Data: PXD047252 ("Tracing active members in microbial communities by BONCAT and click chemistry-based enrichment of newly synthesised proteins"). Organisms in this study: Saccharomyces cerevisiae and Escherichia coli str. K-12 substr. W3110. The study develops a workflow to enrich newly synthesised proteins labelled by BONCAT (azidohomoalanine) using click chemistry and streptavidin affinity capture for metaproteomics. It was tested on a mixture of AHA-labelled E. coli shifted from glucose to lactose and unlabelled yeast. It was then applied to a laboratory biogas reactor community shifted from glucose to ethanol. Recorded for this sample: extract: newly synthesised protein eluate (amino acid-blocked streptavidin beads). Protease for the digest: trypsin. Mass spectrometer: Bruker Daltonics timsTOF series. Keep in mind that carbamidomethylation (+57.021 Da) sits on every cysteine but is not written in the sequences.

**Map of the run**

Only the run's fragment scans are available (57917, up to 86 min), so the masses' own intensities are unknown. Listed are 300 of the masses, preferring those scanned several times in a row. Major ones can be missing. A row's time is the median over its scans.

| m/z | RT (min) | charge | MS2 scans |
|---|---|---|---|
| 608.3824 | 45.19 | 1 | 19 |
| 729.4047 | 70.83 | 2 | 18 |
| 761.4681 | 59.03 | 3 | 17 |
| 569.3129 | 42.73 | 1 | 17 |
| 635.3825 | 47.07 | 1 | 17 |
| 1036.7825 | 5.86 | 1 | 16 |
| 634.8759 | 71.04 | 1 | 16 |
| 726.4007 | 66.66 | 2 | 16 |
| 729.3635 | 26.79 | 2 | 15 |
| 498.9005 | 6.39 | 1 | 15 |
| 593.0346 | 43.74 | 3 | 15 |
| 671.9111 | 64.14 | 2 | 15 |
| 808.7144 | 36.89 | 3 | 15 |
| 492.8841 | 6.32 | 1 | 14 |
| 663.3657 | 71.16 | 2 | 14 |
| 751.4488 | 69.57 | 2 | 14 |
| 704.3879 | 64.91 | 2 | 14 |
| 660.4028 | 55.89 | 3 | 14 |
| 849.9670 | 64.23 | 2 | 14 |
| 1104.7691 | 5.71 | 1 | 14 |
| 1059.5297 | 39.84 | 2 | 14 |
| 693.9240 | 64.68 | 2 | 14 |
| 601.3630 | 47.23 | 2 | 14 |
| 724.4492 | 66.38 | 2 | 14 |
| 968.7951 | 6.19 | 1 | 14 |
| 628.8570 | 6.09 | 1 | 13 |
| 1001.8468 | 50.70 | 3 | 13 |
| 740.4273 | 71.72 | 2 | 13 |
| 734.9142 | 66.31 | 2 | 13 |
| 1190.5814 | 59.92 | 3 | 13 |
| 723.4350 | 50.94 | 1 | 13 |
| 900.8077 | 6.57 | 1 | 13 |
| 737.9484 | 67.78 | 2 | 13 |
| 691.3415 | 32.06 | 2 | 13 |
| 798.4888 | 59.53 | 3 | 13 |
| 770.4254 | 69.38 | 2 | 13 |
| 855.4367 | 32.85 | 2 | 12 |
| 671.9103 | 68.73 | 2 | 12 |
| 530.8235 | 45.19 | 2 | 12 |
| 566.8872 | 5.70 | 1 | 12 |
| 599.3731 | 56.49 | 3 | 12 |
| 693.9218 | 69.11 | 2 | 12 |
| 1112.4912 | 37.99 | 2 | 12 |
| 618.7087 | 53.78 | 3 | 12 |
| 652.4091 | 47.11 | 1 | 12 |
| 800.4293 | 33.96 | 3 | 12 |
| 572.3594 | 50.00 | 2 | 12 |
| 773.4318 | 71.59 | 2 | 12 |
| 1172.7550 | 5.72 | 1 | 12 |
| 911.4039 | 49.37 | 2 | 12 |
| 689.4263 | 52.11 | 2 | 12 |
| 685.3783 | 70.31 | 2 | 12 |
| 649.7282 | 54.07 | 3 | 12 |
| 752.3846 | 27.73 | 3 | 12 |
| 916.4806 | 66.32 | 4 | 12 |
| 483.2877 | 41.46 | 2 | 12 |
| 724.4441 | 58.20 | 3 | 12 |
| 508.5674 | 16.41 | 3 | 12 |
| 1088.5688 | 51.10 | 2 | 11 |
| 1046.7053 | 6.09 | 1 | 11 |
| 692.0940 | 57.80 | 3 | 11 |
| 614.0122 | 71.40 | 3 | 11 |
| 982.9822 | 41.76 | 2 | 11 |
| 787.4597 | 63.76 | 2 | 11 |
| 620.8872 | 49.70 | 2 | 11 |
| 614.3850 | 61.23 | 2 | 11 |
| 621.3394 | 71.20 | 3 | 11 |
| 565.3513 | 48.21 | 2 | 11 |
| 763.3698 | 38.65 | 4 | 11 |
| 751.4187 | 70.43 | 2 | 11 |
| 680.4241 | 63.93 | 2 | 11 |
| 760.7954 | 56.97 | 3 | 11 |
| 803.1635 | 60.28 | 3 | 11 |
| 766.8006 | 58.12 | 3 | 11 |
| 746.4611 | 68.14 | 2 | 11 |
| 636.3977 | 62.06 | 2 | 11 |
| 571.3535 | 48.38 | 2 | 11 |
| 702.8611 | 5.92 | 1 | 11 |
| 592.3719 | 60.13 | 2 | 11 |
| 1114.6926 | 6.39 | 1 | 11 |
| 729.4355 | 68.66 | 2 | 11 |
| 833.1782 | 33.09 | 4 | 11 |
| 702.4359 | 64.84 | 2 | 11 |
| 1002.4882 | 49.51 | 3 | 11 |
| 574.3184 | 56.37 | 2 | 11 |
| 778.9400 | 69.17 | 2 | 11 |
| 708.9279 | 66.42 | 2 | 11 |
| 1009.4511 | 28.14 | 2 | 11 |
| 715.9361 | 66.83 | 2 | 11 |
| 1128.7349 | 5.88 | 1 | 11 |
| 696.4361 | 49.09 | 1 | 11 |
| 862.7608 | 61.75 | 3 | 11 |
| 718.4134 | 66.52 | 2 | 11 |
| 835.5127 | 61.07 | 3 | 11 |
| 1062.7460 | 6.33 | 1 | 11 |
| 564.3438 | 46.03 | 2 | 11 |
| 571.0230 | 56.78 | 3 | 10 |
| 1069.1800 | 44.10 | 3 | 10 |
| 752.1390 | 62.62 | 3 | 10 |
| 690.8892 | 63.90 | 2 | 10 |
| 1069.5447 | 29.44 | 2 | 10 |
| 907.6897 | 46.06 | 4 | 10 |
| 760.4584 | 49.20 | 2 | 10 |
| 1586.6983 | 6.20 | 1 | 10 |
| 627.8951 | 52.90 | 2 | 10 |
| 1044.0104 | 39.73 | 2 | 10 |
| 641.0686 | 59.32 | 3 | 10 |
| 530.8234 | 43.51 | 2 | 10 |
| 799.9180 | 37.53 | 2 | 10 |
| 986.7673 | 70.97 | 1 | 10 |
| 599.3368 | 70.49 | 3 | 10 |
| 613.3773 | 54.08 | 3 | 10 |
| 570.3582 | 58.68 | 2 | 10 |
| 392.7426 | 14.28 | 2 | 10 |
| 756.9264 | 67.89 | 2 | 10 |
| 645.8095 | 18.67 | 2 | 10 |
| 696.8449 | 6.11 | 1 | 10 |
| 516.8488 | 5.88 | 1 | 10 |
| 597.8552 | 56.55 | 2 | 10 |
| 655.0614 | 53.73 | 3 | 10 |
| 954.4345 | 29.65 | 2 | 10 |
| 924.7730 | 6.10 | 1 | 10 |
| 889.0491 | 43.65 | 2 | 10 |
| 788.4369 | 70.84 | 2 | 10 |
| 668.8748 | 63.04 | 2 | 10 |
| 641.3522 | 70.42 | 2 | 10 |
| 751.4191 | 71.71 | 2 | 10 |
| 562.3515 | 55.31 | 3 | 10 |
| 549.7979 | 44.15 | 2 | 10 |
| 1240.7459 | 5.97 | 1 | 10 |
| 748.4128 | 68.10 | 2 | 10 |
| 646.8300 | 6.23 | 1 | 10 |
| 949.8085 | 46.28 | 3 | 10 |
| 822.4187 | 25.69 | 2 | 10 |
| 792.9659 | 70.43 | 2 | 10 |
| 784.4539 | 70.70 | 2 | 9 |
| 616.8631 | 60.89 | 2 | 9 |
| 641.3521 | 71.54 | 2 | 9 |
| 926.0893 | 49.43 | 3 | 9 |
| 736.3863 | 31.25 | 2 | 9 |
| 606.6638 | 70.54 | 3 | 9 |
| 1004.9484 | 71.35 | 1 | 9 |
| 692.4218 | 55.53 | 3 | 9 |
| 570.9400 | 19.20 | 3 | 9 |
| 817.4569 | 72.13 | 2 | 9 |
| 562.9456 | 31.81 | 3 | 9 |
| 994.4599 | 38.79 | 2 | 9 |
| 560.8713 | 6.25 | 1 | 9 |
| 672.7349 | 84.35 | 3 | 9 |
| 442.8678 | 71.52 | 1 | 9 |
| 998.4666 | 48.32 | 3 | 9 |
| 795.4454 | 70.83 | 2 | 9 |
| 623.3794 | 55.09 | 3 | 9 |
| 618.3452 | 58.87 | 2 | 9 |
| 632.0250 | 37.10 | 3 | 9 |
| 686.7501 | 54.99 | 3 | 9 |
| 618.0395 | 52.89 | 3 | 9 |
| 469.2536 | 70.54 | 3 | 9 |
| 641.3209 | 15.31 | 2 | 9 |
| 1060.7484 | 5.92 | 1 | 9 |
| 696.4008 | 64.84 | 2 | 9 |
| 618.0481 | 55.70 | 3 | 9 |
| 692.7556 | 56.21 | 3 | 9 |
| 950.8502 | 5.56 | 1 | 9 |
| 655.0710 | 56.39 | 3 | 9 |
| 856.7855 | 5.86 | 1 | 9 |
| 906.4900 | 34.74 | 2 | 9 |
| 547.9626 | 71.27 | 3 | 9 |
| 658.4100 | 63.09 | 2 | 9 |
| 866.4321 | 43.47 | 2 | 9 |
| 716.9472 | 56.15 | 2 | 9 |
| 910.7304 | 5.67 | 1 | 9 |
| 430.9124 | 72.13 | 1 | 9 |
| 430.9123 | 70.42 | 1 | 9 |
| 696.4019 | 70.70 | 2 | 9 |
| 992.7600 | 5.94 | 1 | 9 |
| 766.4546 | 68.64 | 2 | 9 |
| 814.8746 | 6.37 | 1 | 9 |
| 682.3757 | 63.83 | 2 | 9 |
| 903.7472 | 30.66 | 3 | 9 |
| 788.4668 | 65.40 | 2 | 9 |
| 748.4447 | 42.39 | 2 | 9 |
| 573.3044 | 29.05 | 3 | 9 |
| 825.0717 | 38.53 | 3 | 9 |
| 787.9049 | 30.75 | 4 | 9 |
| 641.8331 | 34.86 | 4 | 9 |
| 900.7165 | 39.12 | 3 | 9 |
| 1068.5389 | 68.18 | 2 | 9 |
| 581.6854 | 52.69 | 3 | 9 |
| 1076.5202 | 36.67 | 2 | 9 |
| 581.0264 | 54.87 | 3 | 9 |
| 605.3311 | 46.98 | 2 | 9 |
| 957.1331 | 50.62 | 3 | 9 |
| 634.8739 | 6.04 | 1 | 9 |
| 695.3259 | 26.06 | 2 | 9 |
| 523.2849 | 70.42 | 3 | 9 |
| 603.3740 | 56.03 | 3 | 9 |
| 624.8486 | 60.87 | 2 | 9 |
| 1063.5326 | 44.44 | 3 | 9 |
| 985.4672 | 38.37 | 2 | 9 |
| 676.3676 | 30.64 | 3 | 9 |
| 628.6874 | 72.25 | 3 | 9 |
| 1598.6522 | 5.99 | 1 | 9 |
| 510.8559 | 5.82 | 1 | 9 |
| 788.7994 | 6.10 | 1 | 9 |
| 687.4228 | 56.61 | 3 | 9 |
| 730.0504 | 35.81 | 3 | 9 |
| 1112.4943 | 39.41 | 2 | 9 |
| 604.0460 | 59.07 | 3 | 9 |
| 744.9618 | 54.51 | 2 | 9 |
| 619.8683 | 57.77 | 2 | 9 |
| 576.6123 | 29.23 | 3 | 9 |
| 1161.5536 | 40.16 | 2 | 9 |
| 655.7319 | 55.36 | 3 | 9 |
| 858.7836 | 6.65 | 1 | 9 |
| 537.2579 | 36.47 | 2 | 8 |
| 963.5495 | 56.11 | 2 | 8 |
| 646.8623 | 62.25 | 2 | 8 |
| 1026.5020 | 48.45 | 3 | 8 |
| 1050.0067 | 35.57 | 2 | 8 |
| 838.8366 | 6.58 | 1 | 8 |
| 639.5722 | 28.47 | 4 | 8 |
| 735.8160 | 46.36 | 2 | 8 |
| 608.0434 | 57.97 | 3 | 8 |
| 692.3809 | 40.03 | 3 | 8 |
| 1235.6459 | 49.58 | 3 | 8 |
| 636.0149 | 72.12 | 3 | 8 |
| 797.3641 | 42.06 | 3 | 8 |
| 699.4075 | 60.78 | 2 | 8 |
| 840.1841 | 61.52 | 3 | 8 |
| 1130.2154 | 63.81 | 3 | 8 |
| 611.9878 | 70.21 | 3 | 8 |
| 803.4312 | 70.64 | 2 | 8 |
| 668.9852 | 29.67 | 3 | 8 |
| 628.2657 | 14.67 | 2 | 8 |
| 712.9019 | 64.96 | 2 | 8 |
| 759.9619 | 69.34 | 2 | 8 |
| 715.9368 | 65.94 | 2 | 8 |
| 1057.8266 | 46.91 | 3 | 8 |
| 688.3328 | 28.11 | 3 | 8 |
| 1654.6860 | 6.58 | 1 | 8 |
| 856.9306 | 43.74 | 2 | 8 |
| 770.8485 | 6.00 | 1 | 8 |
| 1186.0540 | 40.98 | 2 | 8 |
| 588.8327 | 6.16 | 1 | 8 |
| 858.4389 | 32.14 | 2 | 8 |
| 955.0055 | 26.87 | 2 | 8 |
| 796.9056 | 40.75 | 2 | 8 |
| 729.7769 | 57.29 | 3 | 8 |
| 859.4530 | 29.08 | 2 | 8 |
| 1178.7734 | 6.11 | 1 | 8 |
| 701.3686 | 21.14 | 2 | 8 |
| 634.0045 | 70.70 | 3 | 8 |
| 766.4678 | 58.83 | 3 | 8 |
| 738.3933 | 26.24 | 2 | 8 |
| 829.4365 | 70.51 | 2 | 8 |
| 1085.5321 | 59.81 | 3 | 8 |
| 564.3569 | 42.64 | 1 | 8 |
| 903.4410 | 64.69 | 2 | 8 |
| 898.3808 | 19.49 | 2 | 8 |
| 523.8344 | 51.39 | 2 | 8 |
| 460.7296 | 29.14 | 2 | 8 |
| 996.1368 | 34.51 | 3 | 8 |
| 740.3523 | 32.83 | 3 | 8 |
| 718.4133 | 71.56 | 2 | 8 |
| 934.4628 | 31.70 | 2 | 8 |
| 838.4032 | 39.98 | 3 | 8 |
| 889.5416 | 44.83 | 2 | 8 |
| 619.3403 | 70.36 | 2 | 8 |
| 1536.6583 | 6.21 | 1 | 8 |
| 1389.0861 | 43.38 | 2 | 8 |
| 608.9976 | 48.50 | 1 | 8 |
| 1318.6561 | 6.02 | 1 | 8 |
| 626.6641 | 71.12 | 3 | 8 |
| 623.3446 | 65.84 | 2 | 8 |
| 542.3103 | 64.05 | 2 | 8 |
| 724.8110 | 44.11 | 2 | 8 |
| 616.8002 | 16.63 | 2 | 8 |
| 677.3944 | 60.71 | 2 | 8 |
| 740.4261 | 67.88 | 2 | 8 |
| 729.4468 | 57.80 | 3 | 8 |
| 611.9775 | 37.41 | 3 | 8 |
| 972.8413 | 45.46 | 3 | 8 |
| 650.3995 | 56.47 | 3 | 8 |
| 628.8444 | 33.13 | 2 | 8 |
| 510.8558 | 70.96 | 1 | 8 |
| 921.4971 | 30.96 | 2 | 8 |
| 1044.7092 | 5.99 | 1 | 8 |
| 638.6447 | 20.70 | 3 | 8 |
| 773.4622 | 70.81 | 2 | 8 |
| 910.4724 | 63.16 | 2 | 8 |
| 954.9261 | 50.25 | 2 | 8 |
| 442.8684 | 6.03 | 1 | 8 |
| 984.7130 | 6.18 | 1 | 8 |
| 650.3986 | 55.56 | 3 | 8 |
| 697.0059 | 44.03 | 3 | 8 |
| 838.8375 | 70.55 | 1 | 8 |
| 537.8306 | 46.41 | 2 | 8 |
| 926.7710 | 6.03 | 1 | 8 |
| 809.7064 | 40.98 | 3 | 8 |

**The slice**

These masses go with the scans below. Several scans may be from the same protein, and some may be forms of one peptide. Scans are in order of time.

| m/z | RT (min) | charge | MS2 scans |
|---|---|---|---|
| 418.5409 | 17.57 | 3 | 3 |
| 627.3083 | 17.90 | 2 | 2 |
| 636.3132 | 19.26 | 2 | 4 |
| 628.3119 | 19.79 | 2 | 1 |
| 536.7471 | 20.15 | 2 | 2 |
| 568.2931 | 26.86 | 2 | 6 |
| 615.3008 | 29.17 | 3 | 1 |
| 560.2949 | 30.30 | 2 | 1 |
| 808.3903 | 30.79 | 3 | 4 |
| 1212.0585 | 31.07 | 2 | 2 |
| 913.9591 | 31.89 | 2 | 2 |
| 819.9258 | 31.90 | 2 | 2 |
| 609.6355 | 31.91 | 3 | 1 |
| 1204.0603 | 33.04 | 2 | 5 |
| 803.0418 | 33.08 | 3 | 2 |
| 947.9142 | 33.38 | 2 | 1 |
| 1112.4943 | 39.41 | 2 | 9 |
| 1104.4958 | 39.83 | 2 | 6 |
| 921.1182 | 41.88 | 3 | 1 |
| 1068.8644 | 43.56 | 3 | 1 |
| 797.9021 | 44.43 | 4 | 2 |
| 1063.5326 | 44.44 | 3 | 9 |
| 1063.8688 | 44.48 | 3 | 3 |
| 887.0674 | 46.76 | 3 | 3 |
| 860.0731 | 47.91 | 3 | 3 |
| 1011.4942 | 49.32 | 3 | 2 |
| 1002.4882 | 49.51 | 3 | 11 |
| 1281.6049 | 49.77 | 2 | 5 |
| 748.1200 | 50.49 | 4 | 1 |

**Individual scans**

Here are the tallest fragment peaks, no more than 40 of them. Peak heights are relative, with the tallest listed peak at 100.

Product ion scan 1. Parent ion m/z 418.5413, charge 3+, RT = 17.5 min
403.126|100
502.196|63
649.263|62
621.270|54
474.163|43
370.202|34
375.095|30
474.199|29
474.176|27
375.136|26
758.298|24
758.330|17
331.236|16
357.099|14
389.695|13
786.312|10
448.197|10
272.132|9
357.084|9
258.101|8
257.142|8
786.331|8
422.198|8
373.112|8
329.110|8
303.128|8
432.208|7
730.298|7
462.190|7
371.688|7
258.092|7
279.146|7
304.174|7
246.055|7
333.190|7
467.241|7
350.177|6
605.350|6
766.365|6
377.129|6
What each peak is:
331.236 → y(3) +LAK
605.350 → y(5) +HH
403.126 → b(4)
502.196 → b(5) +V
649.263 → b(6) +F
462.190 → b(8)^2+ +HH
474.199 → a(5)
621.270 → a(6)
Putative peptide: M(ox)GS(-h2o)EVFHHLAK (0.35) or M(ox)GSE(-h2o)VFHHLAK (0.25)
The fragments leave the site open.
From: Enolase (eno, P0A6Q1), if the peptide is right

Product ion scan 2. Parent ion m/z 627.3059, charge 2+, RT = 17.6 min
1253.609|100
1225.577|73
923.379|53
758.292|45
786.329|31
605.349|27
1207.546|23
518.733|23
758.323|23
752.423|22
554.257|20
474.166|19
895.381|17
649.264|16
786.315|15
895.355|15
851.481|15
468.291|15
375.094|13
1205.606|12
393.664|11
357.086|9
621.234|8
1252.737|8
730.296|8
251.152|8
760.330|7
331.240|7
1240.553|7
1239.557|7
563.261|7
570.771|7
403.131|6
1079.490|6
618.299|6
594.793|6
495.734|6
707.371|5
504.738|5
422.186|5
What each peak is:
331.240 → y(3) +LAK
468.291 → y(4) +H
605.349 → y(5) +H
752.423 → y(6) +F
851.481 → y(7) +V
403.131 → b(4)
649.264 → b(6) +VF
786.329 → b(7) +H
393.664 → b(7)^2+
923.379 → b(8) +H
518.733 → b(9)^2+ +L
554.257 → b(10)^2+ +A
758.323 → a(7)
895.381 → a(8)
618.299 → precursor-H2O^2+
1253.609 → precursor
Putative peptide: M(ox)GS(-h2o)EVFHHLAK (0.55) or M(ox)GSE(-h2o)VFHHLAK (0.35)
The fragments leave the site open.
From: Enolase (eno, P0A6Q1)

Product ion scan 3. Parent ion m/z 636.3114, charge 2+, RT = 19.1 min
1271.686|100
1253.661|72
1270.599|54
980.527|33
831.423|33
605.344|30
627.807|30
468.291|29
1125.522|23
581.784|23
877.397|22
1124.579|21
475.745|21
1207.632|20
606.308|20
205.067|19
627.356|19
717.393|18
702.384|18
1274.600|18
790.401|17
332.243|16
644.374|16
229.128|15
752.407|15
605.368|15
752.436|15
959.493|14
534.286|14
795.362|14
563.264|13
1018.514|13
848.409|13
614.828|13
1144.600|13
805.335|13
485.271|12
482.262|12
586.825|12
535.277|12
What each peak is:
468.291 → y(4)
605.344 → y(5) +H
752.407 → y(6) +F
980.527 → y(8) +EV
534.286 → y(9)^2+ +S
1124.579 → y(10) +G
205.067 → b(2) +M(ox)G
1125.522 → b(10)
563.264 → b(10)^2+
482.262 → y(8)-NH3^2+
877.397 → b(8)-CH4SO
627.807 → precursor-NH3^2+
535.277 → internal FHHL
Putative peptide: M(ox)GSEVFHHLAK (0.99)
From: Enolase (eno, P0A6Q1)

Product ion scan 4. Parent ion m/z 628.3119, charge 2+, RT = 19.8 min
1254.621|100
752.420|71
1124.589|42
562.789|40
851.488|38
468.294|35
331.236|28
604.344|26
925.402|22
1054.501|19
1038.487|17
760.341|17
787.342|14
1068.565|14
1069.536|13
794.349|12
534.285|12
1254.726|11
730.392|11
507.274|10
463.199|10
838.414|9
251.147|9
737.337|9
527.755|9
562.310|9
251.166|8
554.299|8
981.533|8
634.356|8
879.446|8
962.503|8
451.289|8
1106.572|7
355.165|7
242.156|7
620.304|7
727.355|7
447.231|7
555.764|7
Against scan 3, this peptide measures about 16.00 Da lighter. Shared peaks include scan 3's y(4), y(6), y(9)^2+ and y(10).
What each peak is:
331.236 → y(3) +LAK
468.294 → y(4) +H
752.420 → y(6) +FH
851.488 → y(7) +V
534.285 → y(9)^2+ +SE
1124.589 → y(10) +G
562.789 → y(10)^2+
925.402 → b(8)
463.199 → b(8)^2+
1038.487 → b(9) +L
1106.572 → y(10)-H2O
Putative peptide: MGSEVFHHLAK (0.99)
From: Enolase (eno, P0A6Q1)

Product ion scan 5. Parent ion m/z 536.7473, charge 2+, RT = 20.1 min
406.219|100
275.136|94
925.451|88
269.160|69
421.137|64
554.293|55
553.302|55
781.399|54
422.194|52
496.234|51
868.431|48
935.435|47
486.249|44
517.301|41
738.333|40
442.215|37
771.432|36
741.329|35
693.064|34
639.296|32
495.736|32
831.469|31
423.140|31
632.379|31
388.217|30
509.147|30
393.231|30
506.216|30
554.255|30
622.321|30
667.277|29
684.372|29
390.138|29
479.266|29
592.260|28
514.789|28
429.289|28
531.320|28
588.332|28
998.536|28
Against scan 3, this peptide measures about 199.13 Da lighter. Moved by the same mass: that scan's y(4) to 269.160 (y(2) here), y(5) to 406.219 (y(3) here), y(8) to 781.399 (y(6) here), y(10) to 925.451 (y(8) here).
What each peak is:
269.160 → y(2) +HL
406.219 → y(3) +H
781.399 → y(6) +EVF
868.431 → y(7) +S
925.451 → y(8) +G
421.137 → b(4)
667.277 → b(6) +VF
422.194 → internal FHH
Putative peptide: M(ox)GSEVFHHL (0.99)
From: Enolase (eno, P0A6Q1)

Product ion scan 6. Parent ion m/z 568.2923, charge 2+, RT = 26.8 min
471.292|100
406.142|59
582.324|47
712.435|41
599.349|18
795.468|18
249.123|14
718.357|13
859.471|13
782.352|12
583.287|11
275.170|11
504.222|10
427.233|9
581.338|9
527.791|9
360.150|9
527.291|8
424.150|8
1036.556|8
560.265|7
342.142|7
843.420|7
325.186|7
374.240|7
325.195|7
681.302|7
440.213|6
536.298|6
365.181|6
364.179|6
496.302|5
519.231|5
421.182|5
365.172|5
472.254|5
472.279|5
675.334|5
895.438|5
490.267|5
What each peak is:
275.170 → y(3) +GAK
374.240 → y(4) +V
471.292 → y(5) +P
599.349 → y(6) +Q
712.435 → y(7) +I
859.471 → y(8) +M(ox)
424.150 → b(3) +EFM(ox)
582.324 → y(6)-NH3
795.468 → y(8)-CH4SO
406.142 → b(3)-H2O
519.231 → b(4)-H2O
249.123 → a(2)
536.298 → precursor-CH4SO^2+
325.186 → internal QPV
Putative peptide: EFM(ox)IQPVGAK (0.99)
From: Enolase (eno, P0A6Q1)

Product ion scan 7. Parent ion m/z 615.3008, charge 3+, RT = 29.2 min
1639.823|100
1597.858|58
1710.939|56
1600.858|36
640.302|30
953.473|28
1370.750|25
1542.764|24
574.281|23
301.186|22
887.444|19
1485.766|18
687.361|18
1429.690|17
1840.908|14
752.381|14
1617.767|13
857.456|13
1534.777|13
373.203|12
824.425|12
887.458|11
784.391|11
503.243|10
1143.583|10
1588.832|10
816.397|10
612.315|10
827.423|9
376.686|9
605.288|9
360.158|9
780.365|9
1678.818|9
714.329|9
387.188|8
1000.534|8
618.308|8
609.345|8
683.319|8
What each peak is:
301.186 → y(3) +PGK
574.281 → y(6) +N(deam)GT
687.361 → y(7) +L
887.444 → y(9) +AE
1000.534 → y(10) +I
1429.690 → y(13) +YEH
1542.764 → y(14) +L
1639.823 → y(15) +P
780.365 → b(7)-CH4SO
387.188 → internal LN(deam)GT
640.302 → internal PLYEH
Putative peptide: GM(ox)PLYEHIAELN(deam)GTPGK (0.95)
From: Enolase (eno, P0A6Q1)

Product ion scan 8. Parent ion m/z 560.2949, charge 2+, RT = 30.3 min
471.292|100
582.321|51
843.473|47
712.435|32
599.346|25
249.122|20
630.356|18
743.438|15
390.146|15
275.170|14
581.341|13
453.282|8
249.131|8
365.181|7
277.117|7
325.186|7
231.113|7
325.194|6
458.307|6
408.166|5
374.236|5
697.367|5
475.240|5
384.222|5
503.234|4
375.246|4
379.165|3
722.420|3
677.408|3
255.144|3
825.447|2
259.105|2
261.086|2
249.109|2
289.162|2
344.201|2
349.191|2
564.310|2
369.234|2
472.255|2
Relative to scan 6, the neutral mass is about 15.99 Da lighter. Shared peaks include that scan's y(3), y(4), y(5), y(6) and y(7). Shifted by that mass: that scan's y(8) to 843.473.
What each peak is:
275.170 → y(3) +GAK
374.236 → y(4) +V
471.292 → y(5) +P
599.346 → y(6) +Q
712.435 → y(7) +I
843.473 → y(8) +M
277.117 → b(2) +EF
582.321 → y(6)-NH3
259.105 → b(2)-H2O
390.146 → b(3)-H2O
503.234 → b(4)-H2O
249.122 → a(2)
325.186 → internal QPV
Putative peptide: EFMIQPVGAK (0.99)
From: Enolase (eno, P0A6Q1)

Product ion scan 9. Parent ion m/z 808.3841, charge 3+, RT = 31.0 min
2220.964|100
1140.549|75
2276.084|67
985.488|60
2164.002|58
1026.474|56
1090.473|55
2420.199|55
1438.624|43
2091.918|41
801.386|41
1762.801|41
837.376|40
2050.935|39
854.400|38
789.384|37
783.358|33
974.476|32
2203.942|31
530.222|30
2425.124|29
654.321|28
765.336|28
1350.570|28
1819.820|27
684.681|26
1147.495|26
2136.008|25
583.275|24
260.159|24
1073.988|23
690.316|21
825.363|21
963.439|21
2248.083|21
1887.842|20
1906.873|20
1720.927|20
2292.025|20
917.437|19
What each peak is:
985.488 → y(10)
690.316 → b(7)
789.384 → b(8) +V
1090.473 → b(11) +GDE
1147.495 → b(12) +G
1438.624 → b(15) +GYA
825.363 → b(17)^2+ +PN
1762.801 → b(18) +L
1819.820 → b(19) +G
1906.873 → b(20) +S
2091.918 → b(22) +NA
2220.964 → b(23) +E
2292.025 → b(24) +A
1887.842 → y(20)-H2O
1026.474 → b(11)-CH4SO
1350.570 → b(14)-NH3
2203.942 → b(23)-NH3
Putative peptide: AKGM(ox)NTAVGDEGGYAPNLGSNAEAL (0.90)
From: Enolase (eno, P0A6Q1)

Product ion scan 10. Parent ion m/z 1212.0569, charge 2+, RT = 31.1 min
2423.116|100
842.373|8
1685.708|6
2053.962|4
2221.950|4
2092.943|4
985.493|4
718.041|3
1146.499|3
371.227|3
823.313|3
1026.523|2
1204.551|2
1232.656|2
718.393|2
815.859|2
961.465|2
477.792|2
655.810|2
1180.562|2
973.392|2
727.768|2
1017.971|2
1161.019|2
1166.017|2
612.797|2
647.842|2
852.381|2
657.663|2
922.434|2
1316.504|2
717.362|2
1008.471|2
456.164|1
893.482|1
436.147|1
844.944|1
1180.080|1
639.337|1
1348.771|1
What each peak is:
985.493 → y(10)
1146.499 → b(24)^2+
2423.116 → precursor
Putative peptide: AKGM(ox)NTAVGDEGGYAPNLGSNAEAL (0.60)
From: Enolase (eno, P0A6Q1), if the peptide is right

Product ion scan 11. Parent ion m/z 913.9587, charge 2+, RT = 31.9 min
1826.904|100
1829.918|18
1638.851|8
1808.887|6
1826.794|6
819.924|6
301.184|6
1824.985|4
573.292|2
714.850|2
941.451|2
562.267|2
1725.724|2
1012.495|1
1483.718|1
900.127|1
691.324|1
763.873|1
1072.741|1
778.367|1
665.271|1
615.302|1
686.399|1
What each peak is:
301.184 → y(3) +PGK
573.292 → y(6) +NGT
714.850 → y(13)^2+
1638.851 → y(15) +PL
819.924 → y(15)^2+
562.267 → b(5)
691.324 → b(6) +E
941.451 → b(8) +HI
1012.495 → b(9) +A
763.873 → b(14)^2+
1826.904 → precursor
Putative peptide: GMPLYEHIAELNGTPGK (0.99)
From: Enolase (eno, P0A6Q1)

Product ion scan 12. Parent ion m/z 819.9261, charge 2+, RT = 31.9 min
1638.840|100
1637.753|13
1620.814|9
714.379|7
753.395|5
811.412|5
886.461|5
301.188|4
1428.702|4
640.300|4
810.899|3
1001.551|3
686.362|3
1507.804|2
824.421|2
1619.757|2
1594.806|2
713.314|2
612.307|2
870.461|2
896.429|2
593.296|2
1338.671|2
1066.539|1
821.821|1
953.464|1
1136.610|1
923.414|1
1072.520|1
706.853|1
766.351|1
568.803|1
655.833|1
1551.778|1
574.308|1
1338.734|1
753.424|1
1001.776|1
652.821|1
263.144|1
Compared with scan 11, the neutral mass is about 188.07 Da lighter. The peaks in common include scan 11's y(3). Shifted by that mass: that scan's b(8) to 753.395 (b(6) here), b(9) to 824.421 (b(7) here).
What each peak is:
301.188 → y(3) +PGK
886.461 → y(9)
1136.610 → y(11) +HI
568.803 → y(11)^2+
1428.702 → y(13) +YE
640.300 → b(5)
753.395 → b(6) +I
824.421 → b(7) +A
953.464 → b(8) +E
1066.539 → b(9) +L
1338.671 → b(12) +NGT
612.307 → a(5)
811.412 → precursor-NH3^2+
1638.840 → precursor
Putative peptide: PLYEHIAELNGTPGK (0.99)
From: Enolase (eno, P0A6Q1)

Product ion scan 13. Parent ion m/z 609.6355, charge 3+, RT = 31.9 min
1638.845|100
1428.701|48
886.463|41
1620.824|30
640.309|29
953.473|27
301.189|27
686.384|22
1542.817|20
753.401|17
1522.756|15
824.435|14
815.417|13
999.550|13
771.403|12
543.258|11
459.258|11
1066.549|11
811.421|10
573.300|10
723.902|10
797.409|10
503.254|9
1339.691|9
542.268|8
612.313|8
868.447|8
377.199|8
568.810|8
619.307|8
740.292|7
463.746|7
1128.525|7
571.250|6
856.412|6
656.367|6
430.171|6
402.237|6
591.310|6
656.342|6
Same neutral mass as scan 11, at another charge and at about the same time. Shared peaks include that scan's y(3), y(6) and y(15).
What each peak is:
301.189 → y(3) +PGK
402.237 → y(4) +T
459.258 → y(5) +G
573.300 → y(6) +N
686.384 → y(7) +L
815.417 → y(8) +E
886.463 → y(9) +A
999.550 → y(10) +I
568.810 → y(11)^2+ +H
1428.701 → y(13) +YE
771.403 → y(14)^2+ +L
1638.845 → y(15) +P
797.409 → y(8)-H2O
868.447 → y(9)-H2O
1620.824 → y(15)-H2O
811.421 → y(15)-NH3^2+
430.171 → internal YEH
503.254 → internal PLYE
543.258 → internal LYEH
640.309 → internal PLYEH
Putative peptide: GMPLYEHIAELNGTPGK (0.90)
From: Enolase (eno, P0A6Q1)

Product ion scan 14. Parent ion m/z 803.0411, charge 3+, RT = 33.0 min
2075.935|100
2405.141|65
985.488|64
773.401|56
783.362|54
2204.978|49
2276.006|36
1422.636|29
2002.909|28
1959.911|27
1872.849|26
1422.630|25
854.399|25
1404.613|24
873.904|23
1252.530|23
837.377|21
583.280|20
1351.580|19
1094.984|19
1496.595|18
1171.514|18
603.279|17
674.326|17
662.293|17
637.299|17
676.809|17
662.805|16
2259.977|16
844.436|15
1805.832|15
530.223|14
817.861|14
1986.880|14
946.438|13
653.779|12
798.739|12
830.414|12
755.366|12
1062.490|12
Relative to scan 9, this peptide measures about 16.03 Da lighter. The peaks in common include scan 9's y(10). Moved by the same mass: that scan's b(23) to 2204.978, b(24) to 2276.006.
What each peak is:
985.488 → y(10)
674.326 → b(7)
773.401 → b(8) +V
830.414 → b(9) +G
1351.580 → b(14)
1422.630 → b(15) +A
873.904 → b(18)^2+ +PNL
2075.935 → b(22)
2204.978 → b(23) +E
2276.006 → b(24) +A
1404.613 → b(15)-H2O
1872.849 → b(20)-H2O
1986.880 → b(21)-H2O
583.280 → internal PNLGSN
Putative peptide: AKGMNTAVGDEGGYAPNLGSNAEAL (0.90)
From: Enolase (eno, P0A6Q1)

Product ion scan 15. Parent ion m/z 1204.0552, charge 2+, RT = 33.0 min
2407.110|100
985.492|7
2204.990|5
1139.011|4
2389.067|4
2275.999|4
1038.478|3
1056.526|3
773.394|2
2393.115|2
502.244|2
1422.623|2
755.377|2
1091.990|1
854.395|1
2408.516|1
The same neutral mass as scan 14, at another charge and at about the same time. Shared peaks include that scan's b(8), b(15), b(23), b(24) and y(10).
What each peak is:
985.492 → y(10)
1056.526 → y(11) +A
502.244 → b(5)
773.394 → b(8) +TAV
1422.623 → b(15)
1038.478 → b(22)^2+
2204.990 → b(23) +E
2275.999 → b(24) +A
755.377 → b(8)-H2O
2407.110 → precursor
Putative peptide: AKGMNTAVGDEGGYAPNLGSNAEAL (0.90)
From: Enolase (eno, P0A6Q1)

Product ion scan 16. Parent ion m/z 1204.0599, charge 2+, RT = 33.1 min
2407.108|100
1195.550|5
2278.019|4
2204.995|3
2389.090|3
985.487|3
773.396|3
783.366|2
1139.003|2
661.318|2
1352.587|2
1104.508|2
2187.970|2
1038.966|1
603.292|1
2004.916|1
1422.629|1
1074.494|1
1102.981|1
The same neutral mass as scan 14, in a different charge state and at about the same time. Shared peaks include that scan's b(8), b(15), b(23) and y(10).
What each peak is:
661.318 → y(7)
985.487 → y(10) +PNL
603.292 → b(6)
773.396 → b(8) +AV
1074.494 → b(11) +GDE
1422.629 → b(15)
2004.916 → b(21)
2204.995 → b(23) +AE
1102.981 → b(23)^2+
2187.970 → b(23)-NH3
1195.550 → precursor-NH3^2+
2407.108 → precursor
Putative peptide: AKGMNTAVGDEGGYAPNLGSNAEAL (0.90)
From: Enolase (eno, P0A6Q1)

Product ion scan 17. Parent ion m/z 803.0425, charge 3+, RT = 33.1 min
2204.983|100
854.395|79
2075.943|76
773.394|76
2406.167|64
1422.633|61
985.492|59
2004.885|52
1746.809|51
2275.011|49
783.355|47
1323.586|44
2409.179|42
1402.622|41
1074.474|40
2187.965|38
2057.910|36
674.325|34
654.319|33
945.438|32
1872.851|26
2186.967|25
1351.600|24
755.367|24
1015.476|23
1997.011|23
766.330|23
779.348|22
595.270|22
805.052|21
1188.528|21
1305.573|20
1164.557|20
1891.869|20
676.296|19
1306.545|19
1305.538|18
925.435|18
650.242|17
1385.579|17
Same neutral mass as scan 16, in a different charge state and at about the same time. Recurring here: scan 16's b(8), b(11), b(15), b(21), b(23) and y(10).
What each peak is:
985.492 → y(10)
674.325 → b(7)
773.394 → b(8) +V
945.438 → b(10) +GD
1074.474 → b(11) +E
1188.528 → b(13) +GG
1351.600 → b(14) +Y
676.296 → b(14)^2+
1422.633 → b(15) +A
1746.809 → b(18) +PNL
2004.885 → b(21) +GSN
2075.943 → b(22) +A
2204.983 → b(23) +E
1872.851 → b(20)-H2O
2057.910 → b(22)-H2O
2186.967 → b(23)-H2O
2187.965 → b(23)-NH3
Putative peptide: AKGMNTAVGDEGGYAPNLGSNAEAL (0.90)
From: Enolase (eno, P0A6Q1)

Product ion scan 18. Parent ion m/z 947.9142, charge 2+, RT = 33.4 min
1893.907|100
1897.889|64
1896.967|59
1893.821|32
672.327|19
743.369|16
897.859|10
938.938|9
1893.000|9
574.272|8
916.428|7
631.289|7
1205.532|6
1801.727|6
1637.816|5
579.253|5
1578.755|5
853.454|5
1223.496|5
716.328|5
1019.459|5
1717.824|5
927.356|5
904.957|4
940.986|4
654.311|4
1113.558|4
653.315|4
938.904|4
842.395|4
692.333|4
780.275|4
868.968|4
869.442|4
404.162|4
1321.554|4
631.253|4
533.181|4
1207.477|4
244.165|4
What each peak is:
672.327 → y(7)
743.369 → y(8) +A
1321.554 → y(14)
404.162 → b(4)
574.272 → b(6) +AV
631.289 → b(7) +G
1223.496 → b(13)
654.311 → y(7)-H2O
938.904 → precursor-H2O^2+
Putative peptide: GMNTAVGDEGGYAPNLGSNA (0.90)
From: Enolase (eno, P0A6Q1)

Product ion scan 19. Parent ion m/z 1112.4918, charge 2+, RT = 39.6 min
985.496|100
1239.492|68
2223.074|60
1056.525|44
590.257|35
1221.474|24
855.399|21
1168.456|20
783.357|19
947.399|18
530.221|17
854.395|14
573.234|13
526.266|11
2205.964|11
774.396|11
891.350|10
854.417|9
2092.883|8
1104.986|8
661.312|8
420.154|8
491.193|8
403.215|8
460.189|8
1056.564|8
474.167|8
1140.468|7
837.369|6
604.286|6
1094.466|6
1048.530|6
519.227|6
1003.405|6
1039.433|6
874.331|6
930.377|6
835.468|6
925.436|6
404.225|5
Compared with scan 15, this peptide measures about 183.13 Da lighter. The peaks in common include scan 15's y(10) and y(11). Moved by the same mass: scan 15's b(8) to 590.257 (b(6) here), b(15) to 1239.492 (b(13) here), b(24) to 2092.883 (b(22) here).
What each peak is:
403.215 → y(4)
604.286 → y(6) +SN
661.312 → y(7) +G
774.396 → y(8) +L
985.496 → y(10) +PN
1056.525 → y(11) +A
420.154 → b(4)
491.193 → b(5) +A
590.257 → b(6) +V
891.350 → b(9) +GDE
1168.456 → b(12) +GGY
1239.492 → b(13) +A
2092.883 → b(22)
474.167 → b(5)-NH3
573.234 → b(6)-NH3
874.331 → b(9)-NH3
1221.474 → b(13)-H2O
Putative peptide: GM(ox)NTAVGDEGGYAPNLGSNAEAL (0.99)
From: Enolase (eno, P0A6Q1)

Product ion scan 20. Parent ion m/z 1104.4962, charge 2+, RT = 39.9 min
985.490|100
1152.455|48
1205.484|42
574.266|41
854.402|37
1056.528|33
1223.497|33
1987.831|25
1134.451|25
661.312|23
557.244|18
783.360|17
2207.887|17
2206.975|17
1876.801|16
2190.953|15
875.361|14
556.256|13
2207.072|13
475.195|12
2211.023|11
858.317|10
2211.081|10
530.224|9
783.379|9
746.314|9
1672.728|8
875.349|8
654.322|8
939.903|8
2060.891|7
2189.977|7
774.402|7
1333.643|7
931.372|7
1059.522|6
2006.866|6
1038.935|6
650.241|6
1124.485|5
Against scan 19, this peptide measures about 15.99 Da lighter. The peaks in common include that scan's y(7), y(8), y(10) and y(11). Moved by the same mass: that scan's b(5) to 475.195, b(6) to 574.266, b(9) to 875.361, b(12) to 1152.455, b(13) to 1223.497.
What each peak is:
661.312 → y(7)
774.402 → y(8) +L
985.490 → y(10) +PN
1056.528 → y(11) +A
1333.643 → y(14) +GGY
475.195 → b(5)
574.266 → b(6) +V
746.314 → b(8) +GD
875.361 → b(9) +E
1152.455 → b(12) +GGY
1223.497 → b(13) +A
1876.801 → b(20)
556.256 → b(6)-H2O
557.244 → b(6)-NH3
858.317 → b(9)-NH3
1134.451 → b(12)-H2O
1205.484 → b(13)-H2O
1987.831 → b(21)-H2O
Putative peptide: GMNTAVGDEGGYAPNLGSNAEAL (0.90)
From: Enolase (eno, P0A6Q1)

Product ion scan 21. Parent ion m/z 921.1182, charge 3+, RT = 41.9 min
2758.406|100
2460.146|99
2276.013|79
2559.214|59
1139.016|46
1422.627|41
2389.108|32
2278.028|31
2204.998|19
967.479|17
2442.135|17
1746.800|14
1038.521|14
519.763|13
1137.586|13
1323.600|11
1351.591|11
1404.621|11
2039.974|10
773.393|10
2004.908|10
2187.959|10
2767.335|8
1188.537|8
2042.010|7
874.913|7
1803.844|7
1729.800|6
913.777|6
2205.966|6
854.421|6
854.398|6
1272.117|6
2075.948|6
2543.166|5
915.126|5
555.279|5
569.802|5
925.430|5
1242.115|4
Compared with scan 17, the neutral mass is about 354.23 Da heavier. Shared peaks include that scan's b(8), b(13), b(14), b(15), b(18), b(21), b(22) and b(23).
What each peak is:
773.393 → b(8)
1188.537 → b(13)
1351.591 → b(14) +Y
1422.627 → b(15) +A
1746.800 → b(18) +PNL
1803.844 → b(19) +G
2004.908 → b(21) +SN
2075.948 → b(22) +A
2204.998 → b(23) +E
2276.013 → b(24) +A
2389.108 → b(25) +L
2460.146 → b(26) +A
2559.214 → b(27) +V
1404.621 → b(15)-H2O
1729.800 → b(18)-NH3
2187.959 → b(23)-NH3
2442.135 → b(26)-H2O
1323.600 → a(14)
915.126 → precursor-H2O^3+
Putative peptide: AKGMNTAVGDEGGYAPNLGSNAEALAVIA (0.90)
From: Enolase (eno, P0A6Q1)

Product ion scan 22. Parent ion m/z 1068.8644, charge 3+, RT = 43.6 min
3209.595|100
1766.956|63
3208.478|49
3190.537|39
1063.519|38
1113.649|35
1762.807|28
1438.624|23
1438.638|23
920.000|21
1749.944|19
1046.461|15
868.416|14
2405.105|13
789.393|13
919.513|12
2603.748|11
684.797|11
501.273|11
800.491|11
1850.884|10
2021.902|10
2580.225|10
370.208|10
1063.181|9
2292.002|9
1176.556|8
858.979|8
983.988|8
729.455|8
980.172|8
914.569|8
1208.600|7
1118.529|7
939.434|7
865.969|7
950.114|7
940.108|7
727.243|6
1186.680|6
Compared with scan 9, this peptide measures about 781.44 Da heavier. Shared peaks include that scan's b(8), b(15), b(18) and b(24). Moved by the same mass: that scan's y(10) to 1766.956 (y(18) here).
What each peak is:
729.455 → y(7)
800.491 → y(8) +A
1113.649 → y(11) +EAL
1766.956 → y(18)
919.513 → y(19)^2+ +A
1208.600 → y(25)^2+
789.393 → b(8)
1438.624 → b(15)
1762.807 → b(18) +PNL
1046.461 → b(22)^2+
2292.002 → b(24) +EA
2405.105 → b(25) +L
1749.944 → y(18)-NH3
1063.181 → precursor-NH3^3+
Putative peptide: AKGM(ox)NTAVGDEGGYAPNLGSNAEALAVIAEAVK (0.90)
From: Enolase (eno, P0A6Q1)

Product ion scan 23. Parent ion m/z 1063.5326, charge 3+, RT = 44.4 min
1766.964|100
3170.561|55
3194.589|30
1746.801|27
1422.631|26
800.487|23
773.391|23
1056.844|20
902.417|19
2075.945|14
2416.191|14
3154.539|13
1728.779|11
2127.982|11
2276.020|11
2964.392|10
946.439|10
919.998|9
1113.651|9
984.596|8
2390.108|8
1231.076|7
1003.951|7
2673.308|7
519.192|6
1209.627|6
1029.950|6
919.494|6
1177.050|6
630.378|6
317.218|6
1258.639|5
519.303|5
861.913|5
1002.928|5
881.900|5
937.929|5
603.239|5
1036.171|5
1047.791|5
Compared with scan 22, the neutral mass is about 16.00 Da lighter. The peaks in common include that scan's y(8), y(11), y(18) and y(19)^2+. Moved by the same mass: that scan's b(8) to 773.391, b(15) to 1422.631, b(18) to 1746.801, b(24) to 2276.020.
What each peak is:
317.218 → y(3) +AVK
630.378 → y(6) +IAE
800.487 → y(8) +AV
984.596 → y(10) +AL
1113.651 → y(11) +E
1766.964 → y(18)
919.494 → y(19)^2+ +A
2416.191 → y(25)
773.391 → b(8)
1422.631 → b(15)
1746.801 → b(18) +PNL
902.417 → b(19)^2+ +G
2075.945 → b(22) +SNA
2276.020 → b(24) +EA
1728.779 → b(18)-H2O
1029.950 → b(22)-NH3^2+
919.998 → y(19)^2+ M+1
Putative peptide: AKGMNTAVGDEGGYAPNLGSNAEALAVIAEAVK (0.90)
From: Enolase (eno, P0A6Q1)

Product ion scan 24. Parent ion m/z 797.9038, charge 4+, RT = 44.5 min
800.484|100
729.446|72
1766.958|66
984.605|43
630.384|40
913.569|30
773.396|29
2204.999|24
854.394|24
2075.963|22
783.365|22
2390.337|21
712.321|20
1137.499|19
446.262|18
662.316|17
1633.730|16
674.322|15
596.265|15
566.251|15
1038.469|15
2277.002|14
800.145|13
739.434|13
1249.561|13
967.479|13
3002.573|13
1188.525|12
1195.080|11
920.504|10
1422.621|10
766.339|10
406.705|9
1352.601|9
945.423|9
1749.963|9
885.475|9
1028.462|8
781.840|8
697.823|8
The same neutral mass as scan 23, in a different charge state and at about the same time. Shared peaks include scan 23's b(8), b(15), b(22), y(6), y(8), y(10) and y(18).
What each peak is:
446.262 → y(4)
630.384 → y(6) +IA
729.446 → y(7) +V
800.484 → y(8) +A
913.569 → y(9) +L
984.605 → y(10) +A
1766.958 → y(18)
674.322 → b(7)
773.396 → b(8) +V
566.251 → b(12)^2+
1188.525 → b(13) +G
1422.621 → b(15) +YA
1633.730 → b(17) +PN
2075.963 → b(22)
1038.469 → b(22)^2+
2204.999 → b(23) +E
1195.080 → b(25)^2+ +AL
1749.963 → y(18)-NH3
406.705 → b(9)-H2O^2+
Putative peptide: AKGMNTAVGDEGGYAPNLGSNAEALAVIAEAVK (0.90)
From: Enolase (eno, P0A6Q1)

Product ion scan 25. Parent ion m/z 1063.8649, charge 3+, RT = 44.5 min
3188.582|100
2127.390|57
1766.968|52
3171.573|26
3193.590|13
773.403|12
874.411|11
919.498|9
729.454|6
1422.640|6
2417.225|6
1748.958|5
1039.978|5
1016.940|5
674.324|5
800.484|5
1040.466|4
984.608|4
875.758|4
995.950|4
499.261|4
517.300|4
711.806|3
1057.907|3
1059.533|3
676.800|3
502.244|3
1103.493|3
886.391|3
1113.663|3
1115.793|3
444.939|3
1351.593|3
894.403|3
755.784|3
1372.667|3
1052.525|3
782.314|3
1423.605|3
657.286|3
What each peak is:
517.300 → y(5)
729.454 → y(7) +VI
800.484 → y(8) +A
984.608 → y(10) +AL
1113.663 → y(11) +E
1766.968 → y(18)
919.498 → y(19)^2+ +A
502.244 → b(5)
674.324 → b(7) +TA
773.403 → b(8) +V
1351.593 → b(14)
1422.640 → b(15) +A
711.806 → b(15)^2+
1748.958 → y(18)-H2O
3188.582 → precursor
Putative peptide: AKGMNTAVGDEGGYAPNLGSNAEALAVIAEAVK picked at isotope +1 (0.50)
From: Enolase (eno, P0A6Q1), if the peptide is right

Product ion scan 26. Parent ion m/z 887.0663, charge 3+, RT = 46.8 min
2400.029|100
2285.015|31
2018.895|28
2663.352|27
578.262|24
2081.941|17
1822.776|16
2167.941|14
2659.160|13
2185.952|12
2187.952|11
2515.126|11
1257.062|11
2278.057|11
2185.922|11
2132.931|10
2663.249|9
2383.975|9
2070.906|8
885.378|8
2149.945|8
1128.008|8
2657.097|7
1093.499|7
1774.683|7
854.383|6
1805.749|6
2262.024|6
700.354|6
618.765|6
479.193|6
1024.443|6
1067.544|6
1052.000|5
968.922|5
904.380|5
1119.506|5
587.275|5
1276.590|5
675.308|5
What each peak is:
2081.941 → y(19)
2278.057 → y(21) +PV
479.193 → b(4)
578.262 → b(5) +V
675.308 → b(6) +P
2185.952 → b(20)
2285.015 → b(21) +V
2400.029 → b(22) +D
1257.062 → b(23)^2+ +I
2167.941 → b(20)-H2O
700.354 → internal PMMNII
Putative peptide: YSMPVPMMNIINGGEHADNNVDIQ (0.85)
From: Enolase (eno, P0A6Q1)

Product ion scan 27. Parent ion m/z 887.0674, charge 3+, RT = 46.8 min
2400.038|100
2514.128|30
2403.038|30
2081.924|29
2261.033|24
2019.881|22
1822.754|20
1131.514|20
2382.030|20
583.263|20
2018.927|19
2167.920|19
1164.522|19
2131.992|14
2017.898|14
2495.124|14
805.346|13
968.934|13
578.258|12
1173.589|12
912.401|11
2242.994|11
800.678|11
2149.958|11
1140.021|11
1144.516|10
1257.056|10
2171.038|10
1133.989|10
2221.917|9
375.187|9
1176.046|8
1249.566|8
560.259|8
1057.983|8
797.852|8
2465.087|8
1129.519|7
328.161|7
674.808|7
Same precursor as scan 26 and at about the same time. The peaks in common include that scan's b(5), b(22), b(23)^2+ and y(19).
What each peak is:
375.187 → y(3) +DIQ
2081.924 → y(19)
578.258 → b(5)
1164.522 → b(10)
2400.038 → b(22)
1257.056 → b(23)^2+ +I
2261.033 → y(21)-NH3
560.259 → b(5)-H2O
2167.920 → b(20)-H2O
1133.989 → b(21)-H2O^2+
2382.030 → b(22)-H2O
2495.124 → b(23)-H2O
328.161 → internal NNV
Putative peptide: YSMPVPMMNIINGGEHADNNVDIQ (0.60)
From: Enolase (eno, P0A6Q1), if the peptide is right

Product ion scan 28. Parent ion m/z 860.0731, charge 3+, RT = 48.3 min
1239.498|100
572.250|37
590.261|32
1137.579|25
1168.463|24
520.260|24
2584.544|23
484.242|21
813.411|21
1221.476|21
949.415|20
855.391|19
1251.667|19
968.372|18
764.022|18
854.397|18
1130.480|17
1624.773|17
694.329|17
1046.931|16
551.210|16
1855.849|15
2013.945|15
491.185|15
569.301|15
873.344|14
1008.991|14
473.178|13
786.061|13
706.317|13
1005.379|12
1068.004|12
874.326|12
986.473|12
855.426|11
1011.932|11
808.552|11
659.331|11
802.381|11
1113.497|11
Compared with scan 19, the neutral mass is about 354.23 Da heavier. Recurring here: scan 19's b(5), b(6), b(12) and b(13).
What each peak is:
491.185 → b(5)
590.261 → b(6) +V
1005.379 → b(11)
1168.463 → b(12) +Y
1239.498 → b(13) +A
473.178 → b(5)-H2O
572.250 → b(6)-H2O
873.344 → b(9)-H2O
874.326 → b(9)-NH3
1221.476 → b(13)-H2O
854.397 → precursor-NH3^3+
Putative peptide: GM(ox)NTAVGDEGGYAPNLGSNAEALAVIA (0.60)
From: Enolase (eno, P0A6Q1), if the peptide is right

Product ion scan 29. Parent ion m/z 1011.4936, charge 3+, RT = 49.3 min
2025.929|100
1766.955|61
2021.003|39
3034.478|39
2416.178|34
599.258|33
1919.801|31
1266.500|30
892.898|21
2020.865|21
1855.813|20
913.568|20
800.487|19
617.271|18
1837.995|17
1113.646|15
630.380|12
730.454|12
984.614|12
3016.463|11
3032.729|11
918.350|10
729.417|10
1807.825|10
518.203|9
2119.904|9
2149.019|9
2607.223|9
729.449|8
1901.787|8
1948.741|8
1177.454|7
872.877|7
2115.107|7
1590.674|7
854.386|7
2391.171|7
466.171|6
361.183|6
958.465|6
What each peak is: none
Putative peptide: no peptide assigned

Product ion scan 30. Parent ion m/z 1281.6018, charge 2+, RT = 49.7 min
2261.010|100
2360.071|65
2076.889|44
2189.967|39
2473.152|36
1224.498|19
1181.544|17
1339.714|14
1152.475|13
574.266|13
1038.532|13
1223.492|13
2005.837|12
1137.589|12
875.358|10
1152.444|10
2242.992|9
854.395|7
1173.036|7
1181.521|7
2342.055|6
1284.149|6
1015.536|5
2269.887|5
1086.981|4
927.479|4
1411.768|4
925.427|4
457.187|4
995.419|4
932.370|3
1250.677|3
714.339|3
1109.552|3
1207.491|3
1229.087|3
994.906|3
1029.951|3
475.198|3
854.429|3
Against scan 21, the neutral mass is about 199.14 Da lighter. Moved by the same mass: that scan's b(15) to 1223.492 (b(13) here), b(23) to 2005.837 (b(21) here), b(24) to 2076.889 (b(22) here), b(25) to 2189.967 (b(23) here), b(26) to 2261.010 (b(24) here).
What each peak is:
1015.536 → y(11)
1339.714 → y(14) +PNL
475.198 → b(5)
574.266 → b(6) +V
875.358 → b(9) +GDE
932.370 → b(10) +G
1152.475 → b(12) +GY
1223.492 → b(13) +A
2005.837 → b(21)
2076.889 → b(22) +A
2189.967 → b(23) +L
2261.010 → b(24) +A
2360.071 → b(25) +V
2473.152 → b(26) +I
457.187 → b(5)-H2O
2242.992 → b(24)-H2O
2342.055 → b(25)-H2O
1224.498 → b(13) M+1
Putative peptide: GMNTAVGDEGGYAPNLGSNAEALAVIA (0.99)
From: Enolase (eno, P0A6Q1)

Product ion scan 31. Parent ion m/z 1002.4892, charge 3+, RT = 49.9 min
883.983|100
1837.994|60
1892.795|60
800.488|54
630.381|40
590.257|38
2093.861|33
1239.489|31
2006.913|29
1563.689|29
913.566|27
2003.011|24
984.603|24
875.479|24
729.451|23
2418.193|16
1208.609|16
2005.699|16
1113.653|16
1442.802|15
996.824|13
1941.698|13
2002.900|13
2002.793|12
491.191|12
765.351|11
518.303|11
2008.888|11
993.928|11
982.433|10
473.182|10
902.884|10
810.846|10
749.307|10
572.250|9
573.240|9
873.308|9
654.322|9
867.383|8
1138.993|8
Relative to scan 22, this peptide measures about 199.13 Da lighter. The peaks in common include scan 22's y(7), y(8), y(11) and y(25)^2+. Moved by the same mass: scan 22's b(8) to 590.257 (b(6) here), b(15) to 1239.489 (b(13) here), b(18) to 1563.689 (b(16) here).
What each peak is:
630.381 → y(6)
729.451 → y(7) +V
800.488 → y(8) +A
913.566 → y(9) +L
984.603 → y(10) +A
1113.653 → y(11) +E
1442.802 → y(15)
883.983 → y(18)^2+ +PNL
1837.994 → y(19) +A
1208.609 → y(25)^2+
491.191 → b(5)
590.257 → b(6) +V
1239.489 → b(13)
1563.689 → b(16) +PNL
1892.795 → b(20)
875.479 → y(18)-NH3^2+
473.182 → b(5)-H2O
572.250 → b(6)-H2O
573.240 → b(6)-NH3
996.824 → precursor-NH3^3+
Putative peptide: GM(ox)NTAVGDEGGYAPNLGSNAEALAVIAEAVK (0.90)
From: Enolase (eno, P0A6Q1)

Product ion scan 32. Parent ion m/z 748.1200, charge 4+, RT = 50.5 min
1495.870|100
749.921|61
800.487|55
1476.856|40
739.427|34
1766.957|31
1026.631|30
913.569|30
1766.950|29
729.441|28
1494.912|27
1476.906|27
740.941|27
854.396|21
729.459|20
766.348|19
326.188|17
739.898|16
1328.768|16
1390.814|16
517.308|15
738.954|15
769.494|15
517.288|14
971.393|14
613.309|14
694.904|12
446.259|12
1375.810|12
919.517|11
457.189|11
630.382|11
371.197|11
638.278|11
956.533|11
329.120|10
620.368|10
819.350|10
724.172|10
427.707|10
Against scan 31, this peptide measures about 15.99 Da lighter. Recurring here: that scan's y(6), y(7), y(8) and y(9).
What each peak is:
446.259 → y(4)
517.288 → y(5) +A
630.382 → y(6) +I
729.459 → y(7) +V
800.487 → y(8) +A
913.569 → y(9) +L
1766.957 → y(18)
457.189 → b(5)-H2O
971.393 → b(11)-H2O
Putative peptide: GMNTAVGDEGGYAPNLGSNAEALAVIAEAVK (0.90)
From: Enolase (eno, P0A6Q1)

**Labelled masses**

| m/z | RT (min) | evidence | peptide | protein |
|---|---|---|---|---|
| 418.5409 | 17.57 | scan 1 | M(ox)GS(-h2o)EVFHHLAK (only a guess) | eno, if the peptide is right |
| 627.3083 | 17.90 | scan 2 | M(ox)GS(-h2o)EVFHHLAK (site uncertain) | eno |
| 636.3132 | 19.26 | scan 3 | M(ox)GSEVFHHLAK | eno |
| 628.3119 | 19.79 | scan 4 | MGSEVFHHLAK | eno |
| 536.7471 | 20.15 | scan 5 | M(ox)GSEVFHHL | eno |
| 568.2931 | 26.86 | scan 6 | EFM(ox)IQPVGAK | eno |
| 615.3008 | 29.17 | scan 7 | GM(ox)PLYEHIAELN(deam)GTPGK | eno |
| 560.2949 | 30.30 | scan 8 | EFMIQPVGAK | eno |
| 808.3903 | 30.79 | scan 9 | AKGM(ox)NTAVGDEGGYAPNLGSNAEAL | eno |
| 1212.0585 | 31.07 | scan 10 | AKGM(ox)NTAVGDEGGYAPNLGSNAEAL (uncertain) | eno, if the peptide is right |
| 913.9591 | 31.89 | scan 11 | GMPLYEHIAELNGTPGK | eno |
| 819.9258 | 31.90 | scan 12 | PLYEHIAELNGTPGK | eno |
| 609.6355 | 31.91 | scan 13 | GMPLYEHIAELNGTPGK | eno |
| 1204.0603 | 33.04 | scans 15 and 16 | AKGMNTAVGDEGGYAPNLGSNAEAL | eno |
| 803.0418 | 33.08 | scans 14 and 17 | AKGMNTAVGDEGGYAPNLGSNAEAL | eno |
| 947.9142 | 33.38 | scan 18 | GMNTAVGDEGGYAPNLGSNA | eno |
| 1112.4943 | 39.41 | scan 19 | GM(ox)NTAVGDEGGYAPNLGSNAEAL | eno |
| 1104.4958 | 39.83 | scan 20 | GMNTAVGDEGGYAPNLGSNAEAL | eno |
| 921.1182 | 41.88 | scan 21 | AKGMNTAVGDEGGYAPNLGSNAEALAVIA | eno |
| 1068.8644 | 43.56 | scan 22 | AKGM(ox)NTAVGDEGGYAPNLGSNAEALAVIAEAVK | eno |
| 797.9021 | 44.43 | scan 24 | AKGMNTAVGDEGGYAPNLGSNAEALAVIAEAVK | eno |
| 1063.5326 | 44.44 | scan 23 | AKGMNTAVGDEGGYAPNLGSNAEALAVIAEAVK | eno |
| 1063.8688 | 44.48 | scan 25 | AKGMNTAVGDEGGYAPNLGSNAEALAVIAEAVK picked at isotope +1 (only a guess) | eno, if the peptide is right |
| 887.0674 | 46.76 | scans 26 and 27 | YSMPVPMMNIINGGEHADNNVDIQ | eno |
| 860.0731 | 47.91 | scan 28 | GM(ox)NTAVGDEGGYAPNLGSNAEALAVIA (uncertain) | eno, if the peptide is right |
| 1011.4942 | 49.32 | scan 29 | unassigned | - |
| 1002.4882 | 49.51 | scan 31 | GM(ox)NTAVGDEGGYAPNLGSNAEALAVIAEAVK | eno |
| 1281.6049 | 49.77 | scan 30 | GMNTAVGDEGGYAPNLGSNAEALAVIA | eno |
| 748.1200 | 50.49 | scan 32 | GMNTAVGDEGGYAPNLGSNAEALAVIAEAVK | eno |

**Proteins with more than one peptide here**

- Scans 2, 3, 4, 5, 6, 7, 8, 9, 11, 12, 13, 14, 15, 16, 17, 18, 19, 20, 21, 22, 23, 24, 26, 30, 31 and 32: 13 peptides of Enolase (eno, P0A6Q1). These scans cover residues 127-177, 185-195 and 199-231 of its 432 residues. Scans 1, 10, 25, 27 and 28 may belong here too.